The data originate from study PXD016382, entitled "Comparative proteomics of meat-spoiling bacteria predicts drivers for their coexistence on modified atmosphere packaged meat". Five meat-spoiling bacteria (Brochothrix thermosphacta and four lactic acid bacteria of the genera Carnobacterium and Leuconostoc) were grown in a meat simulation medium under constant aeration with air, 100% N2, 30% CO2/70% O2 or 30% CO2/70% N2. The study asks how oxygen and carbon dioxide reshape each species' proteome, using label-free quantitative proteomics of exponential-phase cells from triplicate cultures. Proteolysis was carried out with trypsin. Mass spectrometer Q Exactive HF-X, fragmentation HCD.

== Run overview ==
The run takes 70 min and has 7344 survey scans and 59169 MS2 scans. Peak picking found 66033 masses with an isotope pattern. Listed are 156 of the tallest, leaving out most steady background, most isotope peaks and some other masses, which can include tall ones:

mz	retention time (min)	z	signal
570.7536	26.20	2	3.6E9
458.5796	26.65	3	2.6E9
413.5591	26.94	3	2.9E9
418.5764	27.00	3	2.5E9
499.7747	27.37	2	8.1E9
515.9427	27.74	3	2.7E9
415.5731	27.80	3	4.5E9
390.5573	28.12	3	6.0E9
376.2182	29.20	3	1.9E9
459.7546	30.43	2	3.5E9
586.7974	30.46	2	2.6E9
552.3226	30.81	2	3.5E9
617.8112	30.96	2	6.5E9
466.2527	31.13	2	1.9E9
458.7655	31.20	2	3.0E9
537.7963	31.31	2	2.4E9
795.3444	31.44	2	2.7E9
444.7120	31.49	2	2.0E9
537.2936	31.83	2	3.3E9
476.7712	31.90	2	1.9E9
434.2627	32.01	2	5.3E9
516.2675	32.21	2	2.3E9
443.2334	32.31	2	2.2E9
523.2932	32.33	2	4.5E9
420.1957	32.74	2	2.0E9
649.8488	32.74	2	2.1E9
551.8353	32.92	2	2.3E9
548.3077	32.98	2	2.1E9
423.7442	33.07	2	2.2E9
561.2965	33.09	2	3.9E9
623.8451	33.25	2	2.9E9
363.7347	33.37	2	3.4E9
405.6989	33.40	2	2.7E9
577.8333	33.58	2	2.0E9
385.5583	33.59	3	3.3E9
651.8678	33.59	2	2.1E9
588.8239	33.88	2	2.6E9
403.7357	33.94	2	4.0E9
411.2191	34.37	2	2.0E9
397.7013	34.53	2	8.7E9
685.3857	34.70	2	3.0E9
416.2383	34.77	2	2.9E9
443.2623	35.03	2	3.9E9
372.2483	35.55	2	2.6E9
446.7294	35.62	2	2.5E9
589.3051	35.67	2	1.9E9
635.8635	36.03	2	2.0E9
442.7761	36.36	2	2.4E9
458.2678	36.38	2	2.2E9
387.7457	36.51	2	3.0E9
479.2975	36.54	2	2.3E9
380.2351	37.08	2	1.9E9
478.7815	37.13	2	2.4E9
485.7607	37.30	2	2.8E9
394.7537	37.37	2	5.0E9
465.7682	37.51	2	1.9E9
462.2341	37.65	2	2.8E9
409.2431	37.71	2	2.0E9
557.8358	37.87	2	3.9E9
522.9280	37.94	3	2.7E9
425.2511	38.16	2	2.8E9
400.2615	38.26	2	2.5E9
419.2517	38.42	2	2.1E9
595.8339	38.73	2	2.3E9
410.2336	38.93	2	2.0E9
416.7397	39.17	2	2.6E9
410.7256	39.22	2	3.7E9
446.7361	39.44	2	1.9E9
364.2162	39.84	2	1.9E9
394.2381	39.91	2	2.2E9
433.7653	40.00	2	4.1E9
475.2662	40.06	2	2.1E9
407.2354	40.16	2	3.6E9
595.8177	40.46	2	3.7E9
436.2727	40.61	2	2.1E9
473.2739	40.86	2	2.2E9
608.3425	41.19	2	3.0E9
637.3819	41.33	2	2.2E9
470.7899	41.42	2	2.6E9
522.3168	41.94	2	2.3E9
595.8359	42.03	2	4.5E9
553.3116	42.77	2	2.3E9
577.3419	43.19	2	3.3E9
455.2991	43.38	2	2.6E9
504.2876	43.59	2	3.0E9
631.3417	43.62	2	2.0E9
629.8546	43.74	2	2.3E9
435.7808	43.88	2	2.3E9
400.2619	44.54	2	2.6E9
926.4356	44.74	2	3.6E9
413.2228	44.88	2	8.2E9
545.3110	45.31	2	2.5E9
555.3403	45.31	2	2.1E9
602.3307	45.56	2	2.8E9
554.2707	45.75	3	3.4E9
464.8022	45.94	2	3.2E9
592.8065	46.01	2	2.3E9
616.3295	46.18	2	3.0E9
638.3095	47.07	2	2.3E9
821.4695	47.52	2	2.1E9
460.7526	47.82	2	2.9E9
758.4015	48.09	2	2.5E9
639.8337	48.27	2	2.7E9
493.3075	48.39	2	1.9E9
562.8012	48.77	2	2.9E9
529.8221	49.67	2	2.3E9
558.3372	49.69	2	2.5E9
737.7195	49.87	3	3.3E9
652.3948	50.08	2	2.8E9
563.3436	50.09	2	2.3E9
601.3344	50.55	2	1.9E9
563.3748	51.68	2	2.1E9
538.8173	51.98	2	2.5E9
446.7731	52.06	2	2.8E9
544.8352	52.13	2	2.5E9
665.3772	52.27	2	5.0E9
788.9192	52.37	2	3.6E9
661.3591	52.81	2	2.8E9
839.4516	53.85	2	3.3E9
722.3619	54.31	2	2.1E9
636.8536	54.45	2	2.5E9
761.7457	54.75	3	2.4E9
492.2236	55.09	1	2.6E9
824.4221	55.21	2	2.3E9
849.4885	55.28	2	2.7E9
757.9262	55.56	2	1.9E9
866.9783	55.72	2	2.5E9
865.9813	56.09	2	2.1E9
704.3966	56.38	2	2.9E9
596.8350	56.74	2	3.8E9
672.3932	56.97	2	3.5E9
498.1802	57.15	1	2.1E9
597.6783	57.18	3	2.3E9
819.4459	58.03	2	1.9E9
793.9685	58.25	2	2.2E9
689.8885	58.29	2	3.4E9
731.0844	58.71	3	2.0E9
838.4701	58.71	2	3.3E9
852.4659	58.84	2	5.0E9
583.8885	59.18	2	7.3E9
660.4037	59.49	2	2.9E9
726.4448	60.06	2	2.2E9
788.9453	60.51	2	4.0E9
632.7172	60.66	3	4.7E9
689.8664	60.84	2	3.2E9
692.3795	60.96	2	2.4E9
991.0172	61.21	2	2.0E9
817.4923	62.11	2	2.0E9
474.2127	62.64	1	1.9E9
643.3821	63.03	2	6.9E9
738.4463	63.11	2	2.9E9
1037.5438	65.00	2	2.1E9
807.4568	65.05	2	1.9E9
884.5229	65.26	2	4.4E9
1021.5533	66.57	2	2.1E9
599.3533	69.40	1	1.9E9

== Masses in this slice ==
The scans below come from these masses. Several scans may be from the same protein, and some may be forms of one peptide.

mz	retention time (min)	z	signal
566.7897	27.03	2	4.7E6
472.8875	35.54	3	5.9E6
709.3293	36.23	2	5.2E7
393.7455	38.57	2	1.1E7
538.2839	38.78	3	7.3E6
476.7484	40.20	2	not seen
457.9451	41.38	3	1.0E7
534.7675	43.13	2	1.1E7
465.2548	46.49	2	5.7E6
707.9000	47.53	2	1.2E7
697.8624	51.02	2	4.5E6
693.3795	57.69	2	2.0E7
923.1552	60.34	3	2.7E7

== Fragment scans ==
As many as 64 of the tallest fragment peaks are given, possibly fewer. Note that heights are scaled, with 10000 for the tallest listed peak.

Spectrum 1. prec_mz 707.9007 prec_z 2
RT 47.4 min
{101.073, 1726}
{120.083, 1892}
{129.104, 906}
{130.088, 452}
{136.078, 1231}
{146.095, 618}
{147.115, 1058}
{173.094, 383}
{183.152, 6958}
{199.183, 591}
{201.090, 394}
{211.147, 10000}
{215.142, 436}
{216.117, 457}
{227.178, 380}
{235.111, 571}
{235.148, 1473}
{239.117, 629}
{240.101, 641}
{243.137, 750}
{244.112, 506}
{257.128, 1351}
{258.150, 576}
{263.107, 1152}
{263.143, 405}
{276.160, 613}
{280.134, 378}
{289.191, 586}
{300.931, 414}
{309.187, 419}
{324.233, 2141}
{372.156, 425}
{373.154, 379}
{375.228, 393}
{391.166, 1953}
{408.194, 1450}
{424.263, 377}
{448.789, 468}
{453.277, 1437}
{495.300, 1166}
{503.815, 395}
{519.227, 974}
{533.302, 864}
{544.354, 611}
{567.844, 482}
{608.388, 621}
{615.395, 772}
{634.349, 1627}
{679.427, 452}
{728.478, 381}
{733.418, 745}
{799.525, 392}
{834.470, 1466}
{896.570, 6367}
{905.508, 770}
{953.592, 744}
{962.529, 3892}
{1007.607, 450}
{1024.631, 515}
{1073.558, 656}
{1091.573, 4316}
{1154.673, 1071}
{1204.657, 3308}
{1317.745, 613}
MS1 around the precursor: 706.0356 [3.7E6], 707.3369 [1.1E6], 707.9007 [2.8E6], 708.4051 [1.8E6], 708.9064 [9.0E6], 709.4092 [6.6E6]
Ions assigned: {"immonium Q": 101.073, "immonium F": 120.083, "y1-18": 129.104, "y1-17": 130.088, "y1": 147.115, "a2": 235.111, "b2": 263.107, "y3": 289.191, "internal DQQ": 372.156, "b3-18": 373.154, "b3": 391.166, "internal PALAA": 424.263, "y10^2": 448.789, "internal PALAAA": 495.300, "b4": 519.227, "y6": 544.354, "y7": 615.395, "y8": 728.478, "y10": 896.570, "y11-17": 1007.607, "y11": 1024.631}
Hits:
#1 FDQQPALAAAIAAK (confidence 99%)

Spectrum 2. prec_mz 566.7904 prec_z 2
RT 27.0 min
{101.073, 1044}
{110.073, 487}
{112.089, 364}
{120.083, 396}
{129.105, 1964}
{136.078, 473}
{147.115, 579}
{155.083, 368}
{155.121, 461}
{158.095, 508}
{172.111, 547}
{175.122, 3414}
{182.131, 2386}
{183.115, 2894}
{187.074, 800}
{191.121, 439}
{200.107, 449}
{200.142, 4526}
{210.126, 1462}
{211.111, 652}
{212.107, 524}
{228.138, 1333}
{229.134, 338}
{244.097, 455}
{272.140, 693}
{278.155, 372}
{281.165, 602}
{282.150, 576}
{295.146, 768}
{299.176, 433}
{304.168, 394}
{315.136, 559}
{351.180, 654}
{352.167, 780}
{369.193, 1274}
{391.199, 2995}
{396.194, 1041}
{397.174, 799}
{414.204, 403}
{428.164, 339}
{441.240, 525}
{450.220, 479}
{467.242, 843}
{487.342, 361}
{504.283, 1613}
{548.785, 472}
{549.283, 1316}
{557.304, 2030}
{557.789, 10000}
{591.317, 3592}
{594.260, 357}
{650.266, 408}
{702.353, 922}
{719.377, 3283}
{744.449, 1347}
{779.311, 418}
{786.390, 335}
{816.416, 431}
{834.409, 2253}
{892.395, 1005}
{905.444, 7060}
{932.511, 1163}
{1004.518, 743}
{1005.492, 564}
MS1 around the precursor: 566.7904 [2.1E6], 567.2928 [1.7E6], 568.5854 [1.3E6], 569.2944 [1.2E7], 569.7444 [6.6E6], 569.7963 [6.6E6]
Ions assigned: {"a1": 101.073, "immonium R-17": 112.089, "y1-17": 158.095, "y1": 175.122, "internal AD": 187.074, "a2": 200.142, "b2-18": 210.126, "b2-17": 211.111, "b2": 228.138, "internal DQ": 244.097, "b3-18": 281.165, "b3-17": 282.150, "b3": 299.176, "y2": 304.168, "internal ADQ": 315.136, "y3": 391.199, "b4-18": 396.194, "b4-17": 397.174, "b4": 414.204, "y4": 504.283, "p-18^2": 557.789, "y5": 591.317, "y6-17": 702.353, "y6": 719.377, "y7": 834.409, "y8": 905.444, "y9": 1004.518}
Hits:
#1 QVADQSISER (confidence 99%)

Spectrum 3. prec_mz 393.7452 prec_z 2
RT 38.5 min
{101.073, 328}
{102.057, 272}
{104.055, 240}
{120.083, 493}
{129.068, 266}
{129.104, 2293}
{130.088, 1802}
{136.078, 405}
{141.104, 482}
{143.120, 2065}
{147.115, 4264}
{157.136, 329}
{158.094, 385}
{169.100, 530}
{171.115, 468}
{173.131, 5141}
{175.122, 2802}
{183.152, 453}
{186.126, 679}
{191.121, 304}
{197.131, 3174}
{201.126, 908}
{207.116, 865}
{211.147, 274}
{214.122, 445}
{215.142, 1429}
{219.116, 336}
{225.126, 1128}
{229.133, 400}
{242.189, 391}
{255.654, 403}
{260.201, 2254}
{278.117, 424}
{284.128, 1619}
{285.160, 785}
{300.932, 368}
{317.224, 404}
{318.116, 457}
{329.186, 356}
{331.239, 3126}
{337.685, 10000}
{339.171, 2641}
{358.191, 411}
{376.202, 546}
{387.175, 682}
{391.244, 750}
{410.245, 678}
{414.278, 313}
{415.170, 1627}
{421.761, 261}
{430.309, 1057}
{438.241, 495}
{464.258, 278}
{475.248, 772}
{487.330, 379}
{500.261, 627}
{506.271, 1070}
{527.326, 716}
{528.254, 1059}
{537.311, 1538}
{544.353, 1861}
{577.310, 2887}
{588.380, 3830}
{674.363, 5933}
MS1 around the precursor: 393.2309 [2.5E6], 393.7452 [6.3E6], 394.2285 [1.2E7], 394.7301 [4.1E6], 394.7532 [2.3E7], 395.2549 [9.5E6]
Ions assigned: {"a1": 102.057, "y1-18": 129.104, "y1-17": 130.088, "y1": 147.115, "a2": 215.142, "b2-18": 225.126, "y2-18": 242.189, "y2": 260.201, "internal NVA": 285.160, "a3": 329.186, "y3": 331.239, "b3-18": 339.171, "y4": 430.309, "b4-18": 438.241, "y5-17": 527.326, "y5": 544.353}
Hits:
#1 ELNVALK (confidence 95%)
Probable co-eluting peptide: IPADMLK, 2+, precursor 394.23. Ions: b2 211.147, y3 391.244, y4 506.271, b5 528.254, y5 577.310, y6 674.363

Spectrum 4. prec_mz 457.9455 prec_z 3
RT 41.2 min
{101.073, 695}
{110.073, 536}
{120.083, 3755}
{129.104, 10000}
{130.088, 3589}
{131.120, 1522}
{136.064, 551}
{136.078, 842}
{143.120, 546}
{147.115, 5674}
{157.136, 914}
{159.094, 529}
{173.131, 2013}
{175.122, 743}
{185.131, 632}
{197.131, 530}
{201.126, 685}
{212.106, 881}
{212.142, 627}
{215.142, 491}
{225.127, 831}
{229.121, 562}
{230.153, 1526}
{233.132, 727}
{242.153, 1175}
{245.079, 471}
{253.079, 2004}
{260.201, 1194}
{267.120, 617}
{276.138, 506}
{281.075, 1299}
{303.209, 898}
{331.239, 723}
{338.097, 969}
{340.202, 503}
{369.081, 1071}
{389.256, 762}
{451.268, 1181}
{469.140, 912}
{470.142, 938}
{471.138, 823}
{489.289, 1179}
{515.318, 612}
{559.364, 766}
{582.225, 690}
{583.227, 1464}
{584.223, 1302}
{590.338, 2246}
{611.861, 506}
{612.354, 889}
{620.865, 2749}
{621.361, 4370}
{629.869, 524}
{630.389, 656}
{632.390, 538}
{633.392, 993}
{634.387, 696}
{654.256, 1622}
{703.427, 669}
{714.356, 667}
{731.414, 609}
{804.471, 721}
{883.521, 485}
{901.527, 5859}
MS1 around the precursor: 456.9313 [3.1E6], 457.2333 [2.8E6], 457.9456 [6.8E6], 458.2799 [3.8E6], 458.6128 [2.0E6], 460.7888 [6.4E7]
Ions assigned: {"immonium Q": 101.073, "y1-18": 129.104, "y1-17": 130.088, "y1": 147.115, "immonium W": 159.094, "b2-17": 225.127, "b2": 242.153, "y3": 303.209, "y8^2": 451.268, "y4": 489.289, "y9^2": 515.318, "y5": 590.338, "y11-18^2": 620.865, "y11-17^2": 621.361, "y11^2": 629.869, "y6": 703.427, "y7": 804.471, "y8": 901.527}
Hits:
#1 IQTKPTITWGVK (confidence 99%)

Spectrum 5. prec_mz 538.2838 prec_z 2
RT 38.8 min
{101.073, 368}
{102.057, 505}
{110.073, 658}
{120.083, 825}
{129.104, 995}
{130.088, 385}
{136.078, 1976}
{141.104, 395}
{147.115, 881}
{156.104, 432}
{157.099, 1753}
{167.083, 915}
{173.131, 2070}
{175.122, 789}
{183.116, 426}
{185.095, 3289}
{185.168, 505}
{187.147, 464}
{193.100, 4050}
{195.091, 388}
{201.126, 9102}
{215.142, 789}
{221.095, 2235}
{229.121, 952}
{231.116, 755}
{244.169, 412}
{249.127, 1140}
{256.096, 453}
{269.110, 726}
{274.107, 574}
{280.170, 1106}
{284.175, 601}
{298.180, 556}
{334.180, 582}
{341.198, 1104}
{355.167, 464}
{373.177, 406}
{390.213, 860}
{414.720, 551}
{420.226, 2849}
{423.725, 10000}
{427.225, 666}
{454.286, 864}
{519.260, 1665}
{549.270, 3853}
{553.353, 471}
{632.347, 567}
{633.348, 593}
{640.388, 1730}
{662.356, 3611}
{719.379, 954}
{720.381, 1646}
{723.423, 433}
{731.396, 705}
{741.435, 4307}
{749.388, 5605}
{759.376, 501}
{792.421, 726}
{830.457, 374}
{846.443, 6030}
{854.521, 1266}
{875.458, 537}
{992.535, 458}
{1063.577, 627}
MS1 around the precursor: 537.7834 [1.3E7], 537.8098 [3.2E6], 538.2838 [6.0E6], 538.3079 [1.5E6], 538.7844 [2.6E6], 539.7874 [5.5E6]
Ions assigned: {"immonium E": 102.057, "internal PS-28": 157.099, "internal PS-18": 167.083, "y1": 175.122, "internal PS": 185.095, "a2": 201.126, "b2": 229.121, "a3": 298.180, "y8-18^2": 414.720, "y4": 420.226, "y8^2": 423.725, "internal PSIE": 427.225, "y5": 549.270, "y6": 662.356, "y7": 749.388, "y8": 846.443}
Hits:
#1 DIPSIEGTSR picked at isotope +1 (confidence 99%)

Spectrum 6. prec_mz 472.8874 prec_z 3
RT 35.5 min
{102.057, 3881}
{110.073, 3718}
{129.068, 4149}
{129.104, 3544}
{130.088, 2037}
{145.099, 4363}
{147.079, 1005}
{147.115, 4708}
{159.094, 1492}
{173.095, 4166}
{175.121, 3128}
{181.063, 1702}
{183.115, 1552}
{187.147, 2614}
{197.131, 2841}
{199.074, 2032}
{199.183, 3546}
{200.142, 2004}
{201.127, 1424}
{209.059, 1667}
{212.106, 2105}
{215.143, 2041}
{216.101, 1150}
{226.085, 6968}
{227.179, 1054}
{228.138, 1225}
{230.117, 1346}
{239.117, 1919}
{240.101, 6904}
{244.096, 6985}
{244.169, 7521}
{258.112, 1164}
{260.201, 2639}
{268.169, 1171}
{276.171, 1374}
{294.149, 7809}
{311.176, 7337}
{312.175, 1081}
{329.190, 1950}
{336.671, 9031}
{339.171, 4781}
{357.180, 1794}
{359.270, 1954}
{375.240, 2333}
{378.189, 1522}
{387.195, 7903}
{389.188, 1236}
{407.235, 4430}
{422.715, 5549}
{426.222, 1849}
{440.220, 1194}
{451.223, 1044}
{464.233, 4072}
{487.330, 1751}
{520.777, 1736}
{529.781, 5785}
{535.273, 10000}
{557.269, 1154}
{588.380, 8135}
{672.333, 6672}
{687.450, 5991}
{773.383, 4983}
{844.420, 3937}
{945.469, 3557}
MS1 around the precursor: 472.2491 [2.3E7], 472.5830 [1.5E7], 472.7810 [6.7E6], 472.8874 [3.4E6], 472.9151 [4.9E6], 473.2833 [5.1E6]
Ions assigned: {"immonium H": 110.073, "immonium W": 159.094, "y1": 175.121, "b3-17": 339.171, "y3": 426.222, "y4": 557.269}
Hits:
#1 QLNC[Carbamidomethyl]TGWMHNR (confidence 90%)

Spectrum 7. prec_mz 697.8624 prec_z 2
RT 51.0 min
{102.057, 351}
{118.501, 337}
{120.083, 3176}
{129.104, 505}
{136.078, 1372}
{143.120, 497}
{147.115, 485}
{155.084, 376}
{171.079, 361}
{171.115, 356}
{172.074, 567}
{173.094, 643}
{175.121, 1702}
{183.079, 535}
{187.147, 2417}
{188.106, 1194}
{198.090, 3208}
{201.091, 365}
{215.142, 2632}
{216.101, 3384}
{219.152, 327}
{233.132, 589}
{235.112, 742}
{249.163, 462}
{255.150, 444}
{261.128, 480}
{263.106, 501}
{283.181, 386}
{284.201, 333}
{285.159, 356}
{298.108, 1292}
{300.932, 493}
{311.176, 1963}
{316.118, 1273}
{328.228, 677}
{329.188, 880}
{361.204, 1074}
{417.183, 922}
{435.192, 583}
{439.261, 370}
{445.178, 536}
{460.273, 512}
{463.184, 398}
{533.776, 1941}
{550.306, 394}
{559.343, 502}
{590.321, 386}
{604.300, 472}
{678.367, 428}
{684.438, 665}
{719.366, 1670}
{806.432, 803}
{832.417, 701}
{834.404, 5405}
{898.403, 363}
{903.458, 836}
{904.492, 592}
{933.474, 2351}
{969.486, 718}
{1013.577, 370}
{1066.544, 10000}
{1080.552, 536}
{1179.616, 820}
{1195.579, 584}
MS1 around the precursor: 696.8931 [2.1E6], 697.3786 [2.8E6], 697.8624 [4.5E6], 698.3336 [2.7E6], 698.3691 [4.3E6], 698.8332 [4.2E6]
Ions assigned: {"immonium F": 120.083, "immonium Y": 136.078, "y1": 175.121, "internal TI-28": 187.147, "a2": 188.106, "b2-18": 198.090, "internal TI": 215.142, "b2": 216.101, "internal PY-28": 233.132, "internal PY": 261.128, "b3-18": 311.176, "b3": 329.188, "y8^2": 533.776, "y4": 550.306, "y9^2": 590.321, "y5": 678.367, "y6": 806.432, "y7": 969.486, "y8": 1066.544}
Hits:
#1 NTIPYQQFLDR (confidence 90%)

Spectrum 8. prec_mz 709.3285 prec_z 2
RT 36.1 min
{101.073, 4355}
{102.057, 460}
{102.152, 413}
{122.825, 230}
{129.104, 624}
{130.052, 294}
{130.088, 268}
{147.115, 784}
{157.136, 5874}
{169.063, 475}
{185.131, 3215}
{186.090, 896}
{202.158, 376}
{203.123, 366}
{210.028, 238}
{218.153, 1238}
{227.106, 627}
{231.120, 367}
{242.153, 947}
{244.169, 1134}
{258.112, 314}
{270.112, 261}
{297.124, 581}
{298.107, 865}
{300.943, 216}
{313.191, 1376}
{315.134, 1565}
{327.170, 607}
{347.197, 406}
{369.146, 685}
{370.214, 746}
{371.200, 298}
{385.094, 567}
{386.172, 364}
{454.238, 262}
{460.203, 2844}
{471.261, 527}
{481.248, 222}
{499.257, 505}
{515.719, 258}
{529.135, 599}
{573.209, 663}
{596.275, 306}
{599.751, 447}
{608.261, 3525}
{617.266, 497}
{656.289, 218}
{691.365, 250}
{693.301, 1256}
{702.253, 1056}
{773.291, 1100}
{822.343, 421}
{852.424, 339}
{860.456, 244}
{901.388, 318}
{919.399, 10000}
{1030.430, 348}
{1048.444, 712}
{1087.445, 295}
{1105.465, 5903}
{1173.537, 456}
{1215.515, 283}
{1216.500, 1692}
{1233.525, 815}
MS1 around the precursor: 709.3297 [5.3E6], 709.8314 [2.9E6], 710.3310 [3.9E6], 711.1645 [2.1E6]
Ions assigned: none
Hits: unassigned

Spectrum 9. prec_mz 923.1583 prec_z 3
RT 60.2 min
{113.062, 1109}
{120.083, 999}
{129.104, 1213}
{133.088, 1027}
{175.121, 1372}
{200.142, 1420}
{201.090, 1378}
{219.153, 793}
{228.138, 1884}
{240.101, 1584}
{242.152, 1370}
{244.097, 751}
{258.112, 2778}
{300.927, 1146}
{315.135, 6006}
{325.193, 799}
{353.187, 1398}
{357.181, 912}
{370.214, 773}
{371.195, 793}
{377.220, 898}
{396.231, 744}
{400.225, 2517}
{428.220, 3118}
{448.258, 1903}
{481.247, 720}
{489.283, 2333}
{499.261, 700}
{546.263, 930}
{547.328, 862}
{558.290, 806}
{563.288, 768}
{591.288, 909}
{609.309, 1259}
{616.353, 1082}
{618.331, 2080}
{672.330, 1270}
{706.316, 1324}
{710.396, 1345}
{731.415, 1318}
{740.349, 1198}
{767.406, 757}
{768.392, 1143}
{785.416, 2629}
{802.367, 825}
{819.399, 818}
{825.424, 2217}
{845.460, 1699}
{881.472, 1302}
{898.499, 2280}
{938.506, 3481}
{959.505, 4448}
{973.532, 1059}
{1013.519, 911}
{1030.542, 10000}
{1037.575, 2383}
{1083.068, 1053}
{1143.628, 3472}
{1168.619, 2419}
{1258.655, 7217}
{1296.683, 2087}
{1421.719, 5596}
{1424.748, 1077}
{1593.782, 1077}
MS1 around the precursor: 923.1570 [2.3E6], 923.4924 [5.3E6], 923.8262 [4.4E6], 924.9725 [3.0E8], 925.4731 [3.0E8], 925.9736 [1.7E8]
Ions assigned: {"immonium F": 120.083, "y1": 175.121, "a2": 219.153, "y4-18": 428.220, "y6": 616.353, "y13-17^2": 740.349, "b7-18": 785.416, "y14": 1593.782}
Hits:
#1 VFNELVTELKPSYWDDTIGLEAAR picked at isotope +1 (confidence 35%)

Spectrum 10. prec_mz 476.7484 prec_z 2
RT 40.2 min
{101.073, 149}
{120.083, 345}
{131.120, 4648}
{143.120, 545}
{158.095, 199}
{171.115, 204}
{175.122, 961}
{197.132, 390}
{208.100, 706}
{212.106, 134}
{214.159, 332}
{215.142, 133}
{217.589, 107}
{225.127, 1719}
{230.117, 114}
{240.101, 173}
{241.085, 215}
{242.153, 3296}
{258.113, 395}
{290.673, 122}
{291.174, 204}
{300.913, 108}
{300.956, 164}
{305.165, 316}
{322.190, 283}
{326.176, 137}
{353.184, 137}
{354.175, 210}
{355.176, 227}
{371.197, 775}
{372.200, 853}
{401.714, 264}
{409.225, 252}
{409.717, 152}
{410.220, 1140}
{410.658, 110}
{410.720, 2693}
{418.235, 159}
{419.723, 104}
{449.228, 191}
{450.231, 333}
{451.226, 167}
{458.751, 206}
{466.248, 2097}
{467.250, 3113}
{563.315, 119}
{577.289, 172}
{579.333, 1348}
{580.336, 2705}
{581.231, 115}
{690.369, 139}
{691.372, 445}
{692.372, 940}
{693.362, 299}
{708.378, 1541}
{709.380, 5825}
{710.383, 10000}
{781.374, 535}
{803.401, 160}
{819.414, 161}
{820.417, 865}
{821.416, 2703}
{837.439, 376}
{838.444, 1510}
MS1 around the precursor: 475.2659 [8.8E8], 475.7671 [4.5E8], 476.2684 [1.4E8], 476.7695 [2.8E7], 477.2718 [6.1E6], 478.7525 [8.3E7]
Ions assigned: none
Hits: no reliable match

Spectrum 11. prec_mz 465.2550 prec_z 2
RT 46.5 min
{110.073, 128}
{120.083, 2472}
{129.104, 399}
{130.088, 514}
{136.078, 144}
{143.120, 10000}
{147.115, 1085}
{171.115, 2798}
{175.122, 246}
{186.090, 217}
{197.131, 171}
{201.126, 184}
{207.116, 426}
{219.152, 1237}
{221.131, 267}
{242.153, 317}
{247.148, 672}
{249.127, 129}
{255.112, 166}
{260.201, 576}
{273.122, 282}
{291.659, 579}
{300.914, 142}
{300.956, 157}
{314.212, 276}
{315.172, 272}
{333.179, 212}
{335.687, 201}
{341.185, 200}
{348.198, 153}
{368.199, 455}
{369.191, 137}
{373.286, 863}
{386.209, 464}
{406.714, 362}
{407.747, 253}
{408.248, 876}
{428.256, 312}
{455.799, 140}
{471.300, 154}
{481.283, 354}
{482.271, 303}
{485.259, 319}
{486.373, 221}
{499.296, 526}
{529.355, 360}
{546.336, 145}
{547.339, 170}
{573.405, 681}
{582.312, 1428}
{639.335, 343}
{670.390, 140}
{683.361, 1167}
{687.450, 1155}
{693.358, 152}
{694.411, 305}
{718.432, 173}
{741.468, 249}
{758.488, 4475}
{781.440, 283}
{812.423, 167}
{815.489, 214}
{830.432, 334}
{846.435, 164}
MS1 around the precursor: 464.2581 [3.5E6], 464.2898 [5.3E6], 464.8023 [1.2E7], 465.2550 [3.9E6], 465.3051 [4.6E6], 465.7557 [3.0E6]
Ions assigned: {"immonium F": 120.083, "immonium Y": 136.078, "y1": 175.122, "a2": 219.152, "b2": 247.148, "y4^2": 291.659, "y5-18^2": 333.179, "b3": 348.198, "y6-18^2": 406.714, "y3": 485.259, "y4": 582.312, "y5": 683.361, "y6-18": 812.423, "y6": 830.432}
Hits:
#1 VFTPYFR (confidence 98%)

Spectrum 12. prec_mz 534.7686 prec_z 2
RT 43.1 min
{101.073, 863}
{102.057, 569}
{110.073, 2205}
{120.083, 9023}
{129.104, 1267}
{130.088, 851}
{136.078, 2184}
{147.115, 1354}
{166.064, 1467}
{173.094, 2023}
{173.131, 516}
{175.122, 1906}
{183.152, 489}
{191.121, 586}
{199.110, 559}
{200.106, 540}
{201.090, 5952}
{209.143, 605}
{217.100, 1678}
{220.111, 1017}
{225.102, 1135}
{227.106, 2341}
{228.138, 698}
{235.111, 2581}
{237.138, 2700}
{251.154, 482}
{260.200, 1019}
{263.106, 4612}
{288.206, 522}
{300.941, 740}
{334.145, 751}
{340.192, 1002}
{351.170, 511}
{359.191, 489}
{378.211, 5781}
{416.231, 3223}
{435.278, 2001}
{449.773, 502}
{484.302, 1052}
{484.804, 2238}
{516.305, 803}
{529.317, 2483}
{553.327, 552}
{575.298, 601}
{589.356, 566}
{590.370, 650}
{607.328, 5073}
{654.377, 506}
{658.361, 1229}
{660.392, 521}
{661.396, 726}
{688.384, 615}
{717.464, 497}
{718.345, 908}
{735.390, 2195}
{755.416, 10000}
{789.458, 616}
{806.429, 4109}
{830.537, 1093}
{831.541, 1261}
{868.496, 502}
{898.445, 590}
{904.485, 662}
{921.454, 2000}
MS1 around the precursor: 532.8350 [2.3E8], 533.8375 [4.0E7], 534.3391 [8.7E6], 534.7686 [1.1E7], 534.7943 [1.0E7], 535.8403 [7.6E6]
Ions assigned: {"immonium Q": 101.073, "immonium F": 120.083, "y1": 175.122, "a2": 235.111, "b2": 263.106, "y2": 288.206, "b3": 334.145, "y6-18^2": 359.191, "y3": 435.278, "y5": 607.328, "y6": 735.390, "y7": 806.429, "y8": 921.454}
Hits:
#1 FDAQGDFIR (confidence 99%)

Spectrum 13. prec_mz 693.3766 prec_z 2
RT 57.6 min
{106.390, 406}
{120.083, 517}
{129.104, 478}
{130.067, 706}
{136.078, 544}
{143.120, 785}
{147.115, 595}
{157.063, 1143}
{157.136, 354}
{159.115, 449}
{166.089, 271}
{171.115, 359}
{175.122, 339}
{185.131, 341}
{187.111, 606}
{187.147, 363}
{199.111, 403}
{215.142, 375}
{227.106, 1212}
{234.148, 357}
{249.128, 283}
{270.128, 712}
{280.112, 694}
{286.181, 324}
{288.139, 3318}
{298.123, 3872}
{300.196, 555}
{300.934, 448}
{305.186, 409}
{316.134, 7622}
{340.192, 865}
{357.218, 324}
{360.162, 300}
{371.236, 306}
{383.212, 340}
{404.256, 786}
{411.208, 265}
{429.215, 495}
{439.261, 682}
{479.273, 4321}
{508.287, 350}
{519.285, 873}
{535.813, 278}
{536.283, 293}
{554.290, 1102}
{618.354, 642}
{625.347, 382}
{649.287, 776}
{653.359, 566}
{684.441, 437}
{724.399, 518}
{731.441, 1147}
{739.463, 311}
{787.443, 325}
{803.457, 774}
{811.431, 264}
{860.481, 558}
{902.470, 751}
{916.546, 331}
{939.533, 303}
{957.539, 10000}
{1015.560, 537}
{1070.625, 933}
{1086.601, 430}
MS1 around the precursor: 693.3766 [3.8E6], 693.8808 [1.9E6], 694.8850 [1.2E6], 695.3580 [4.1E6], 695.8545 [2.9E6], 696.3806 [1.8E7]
Ions assigned: {"y1-18": 129.104, "internal VA-28": 143.120, "y1": 147.115, "internal VA": 171.115, "internal PE-28": 199.111, "internal PE": 227.106, "y2": 234.148, "a2": 288.139, "b2-18": 298.123, "y3": 305.186, "b2": 316.134, "internal IPE": 340.192, "y7-18^2": 357.218, "y4": 404.256, "b3-18": 411.208, "b3": 429.215, "internal PELV": 439.261, "y9^2": 479.273, "y5": 519.285, "y10^2": 535.813, "internal PELVD": 554.290, "y6": 618.354, "internal PELVDV": 653.359, "y7": 731.441, "y8": 860.481, "y9-18": 939.533, "y9": 957.539, "y10": 1070.625}
Hits:
#1 EWIPELVDVASK (confidence 99%)
Probable co-eluting peptide: SVLALDLDDVAVR, 2+, precursor 693.40. Ions: y1 175.122, b2 187.111, b3 300.196, b4 371.236, y7 787.443, y8 902.470, y9 1015.560, y10 1086.601

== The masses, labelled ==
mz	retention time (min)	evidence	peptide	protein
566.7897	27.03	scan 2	QVADQSISER	glnH
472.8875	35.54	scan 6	QLNC[Carbamidomethyl]TGWMHNR	Deoxyribodipyrimidine photo-lyase (A0A1D2L5Q7)
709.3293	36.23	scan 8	unlabelled	-
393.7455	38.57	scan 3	ELNVALK	glnH
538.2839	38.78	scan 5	DIPSIEGTSR picked at isotope +1	Deoxyribodipyrimidine photo-lyase (A0A1D2L5Q7)
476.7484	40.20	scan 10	unlabelled	-
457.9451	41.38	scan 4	IQTKPTITWGVK	glnH
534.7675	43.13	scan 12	FDAQGDFIR	Deoxyribodipyrimidine photo-lyase (A0A1D2L5Q7)
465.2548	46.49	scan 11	VFTPYFR	Deoxyribodipyrimidine photo-lyase (A0A1D2L5Q7)
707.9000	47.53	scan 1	FDQQPALAAAIAAK	Deoxyribodipyrimidine photo-lyase (A0A1D2L5Q7)
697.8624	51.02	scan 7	NTIPYQQFLDR	Deoxyribodipyrimidine photo-lyase (A0A1D2L5Q7)
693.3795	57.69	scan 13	EWIPELVDVASK	Deoxyribodipyrimidine photo-lyase (A0A1D2L5Q7)
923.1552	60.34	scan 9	VFNELVTELKPSYWDDTIGLEAAR picked at isotope +1 (only a guess)	Deoxyribodipyrimidine photo-lyase (A0A1D2L5Q7), if the peptide is right

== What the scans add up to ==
- Scans 1, 5, 6, 7, 11, 12 and 13: 7 peptides of Deoxyribodipyrimidine photo-lyase (CNY62_02955, A0A1D2L5Q7). These scans cover residues 13-26, 118-128, 146-152, 228-237, 327-337 and 403-423 of its 460 residues. Scan 9 may belong here too.
- Scans 2, 3 and 4: 3 peptides of Glutamine ABC transporter (Glutamine-binding lipoprotein) (glnH, A0A2X0S2C1). These scans cover residues 22-43 and 235-241 of its 261 residues.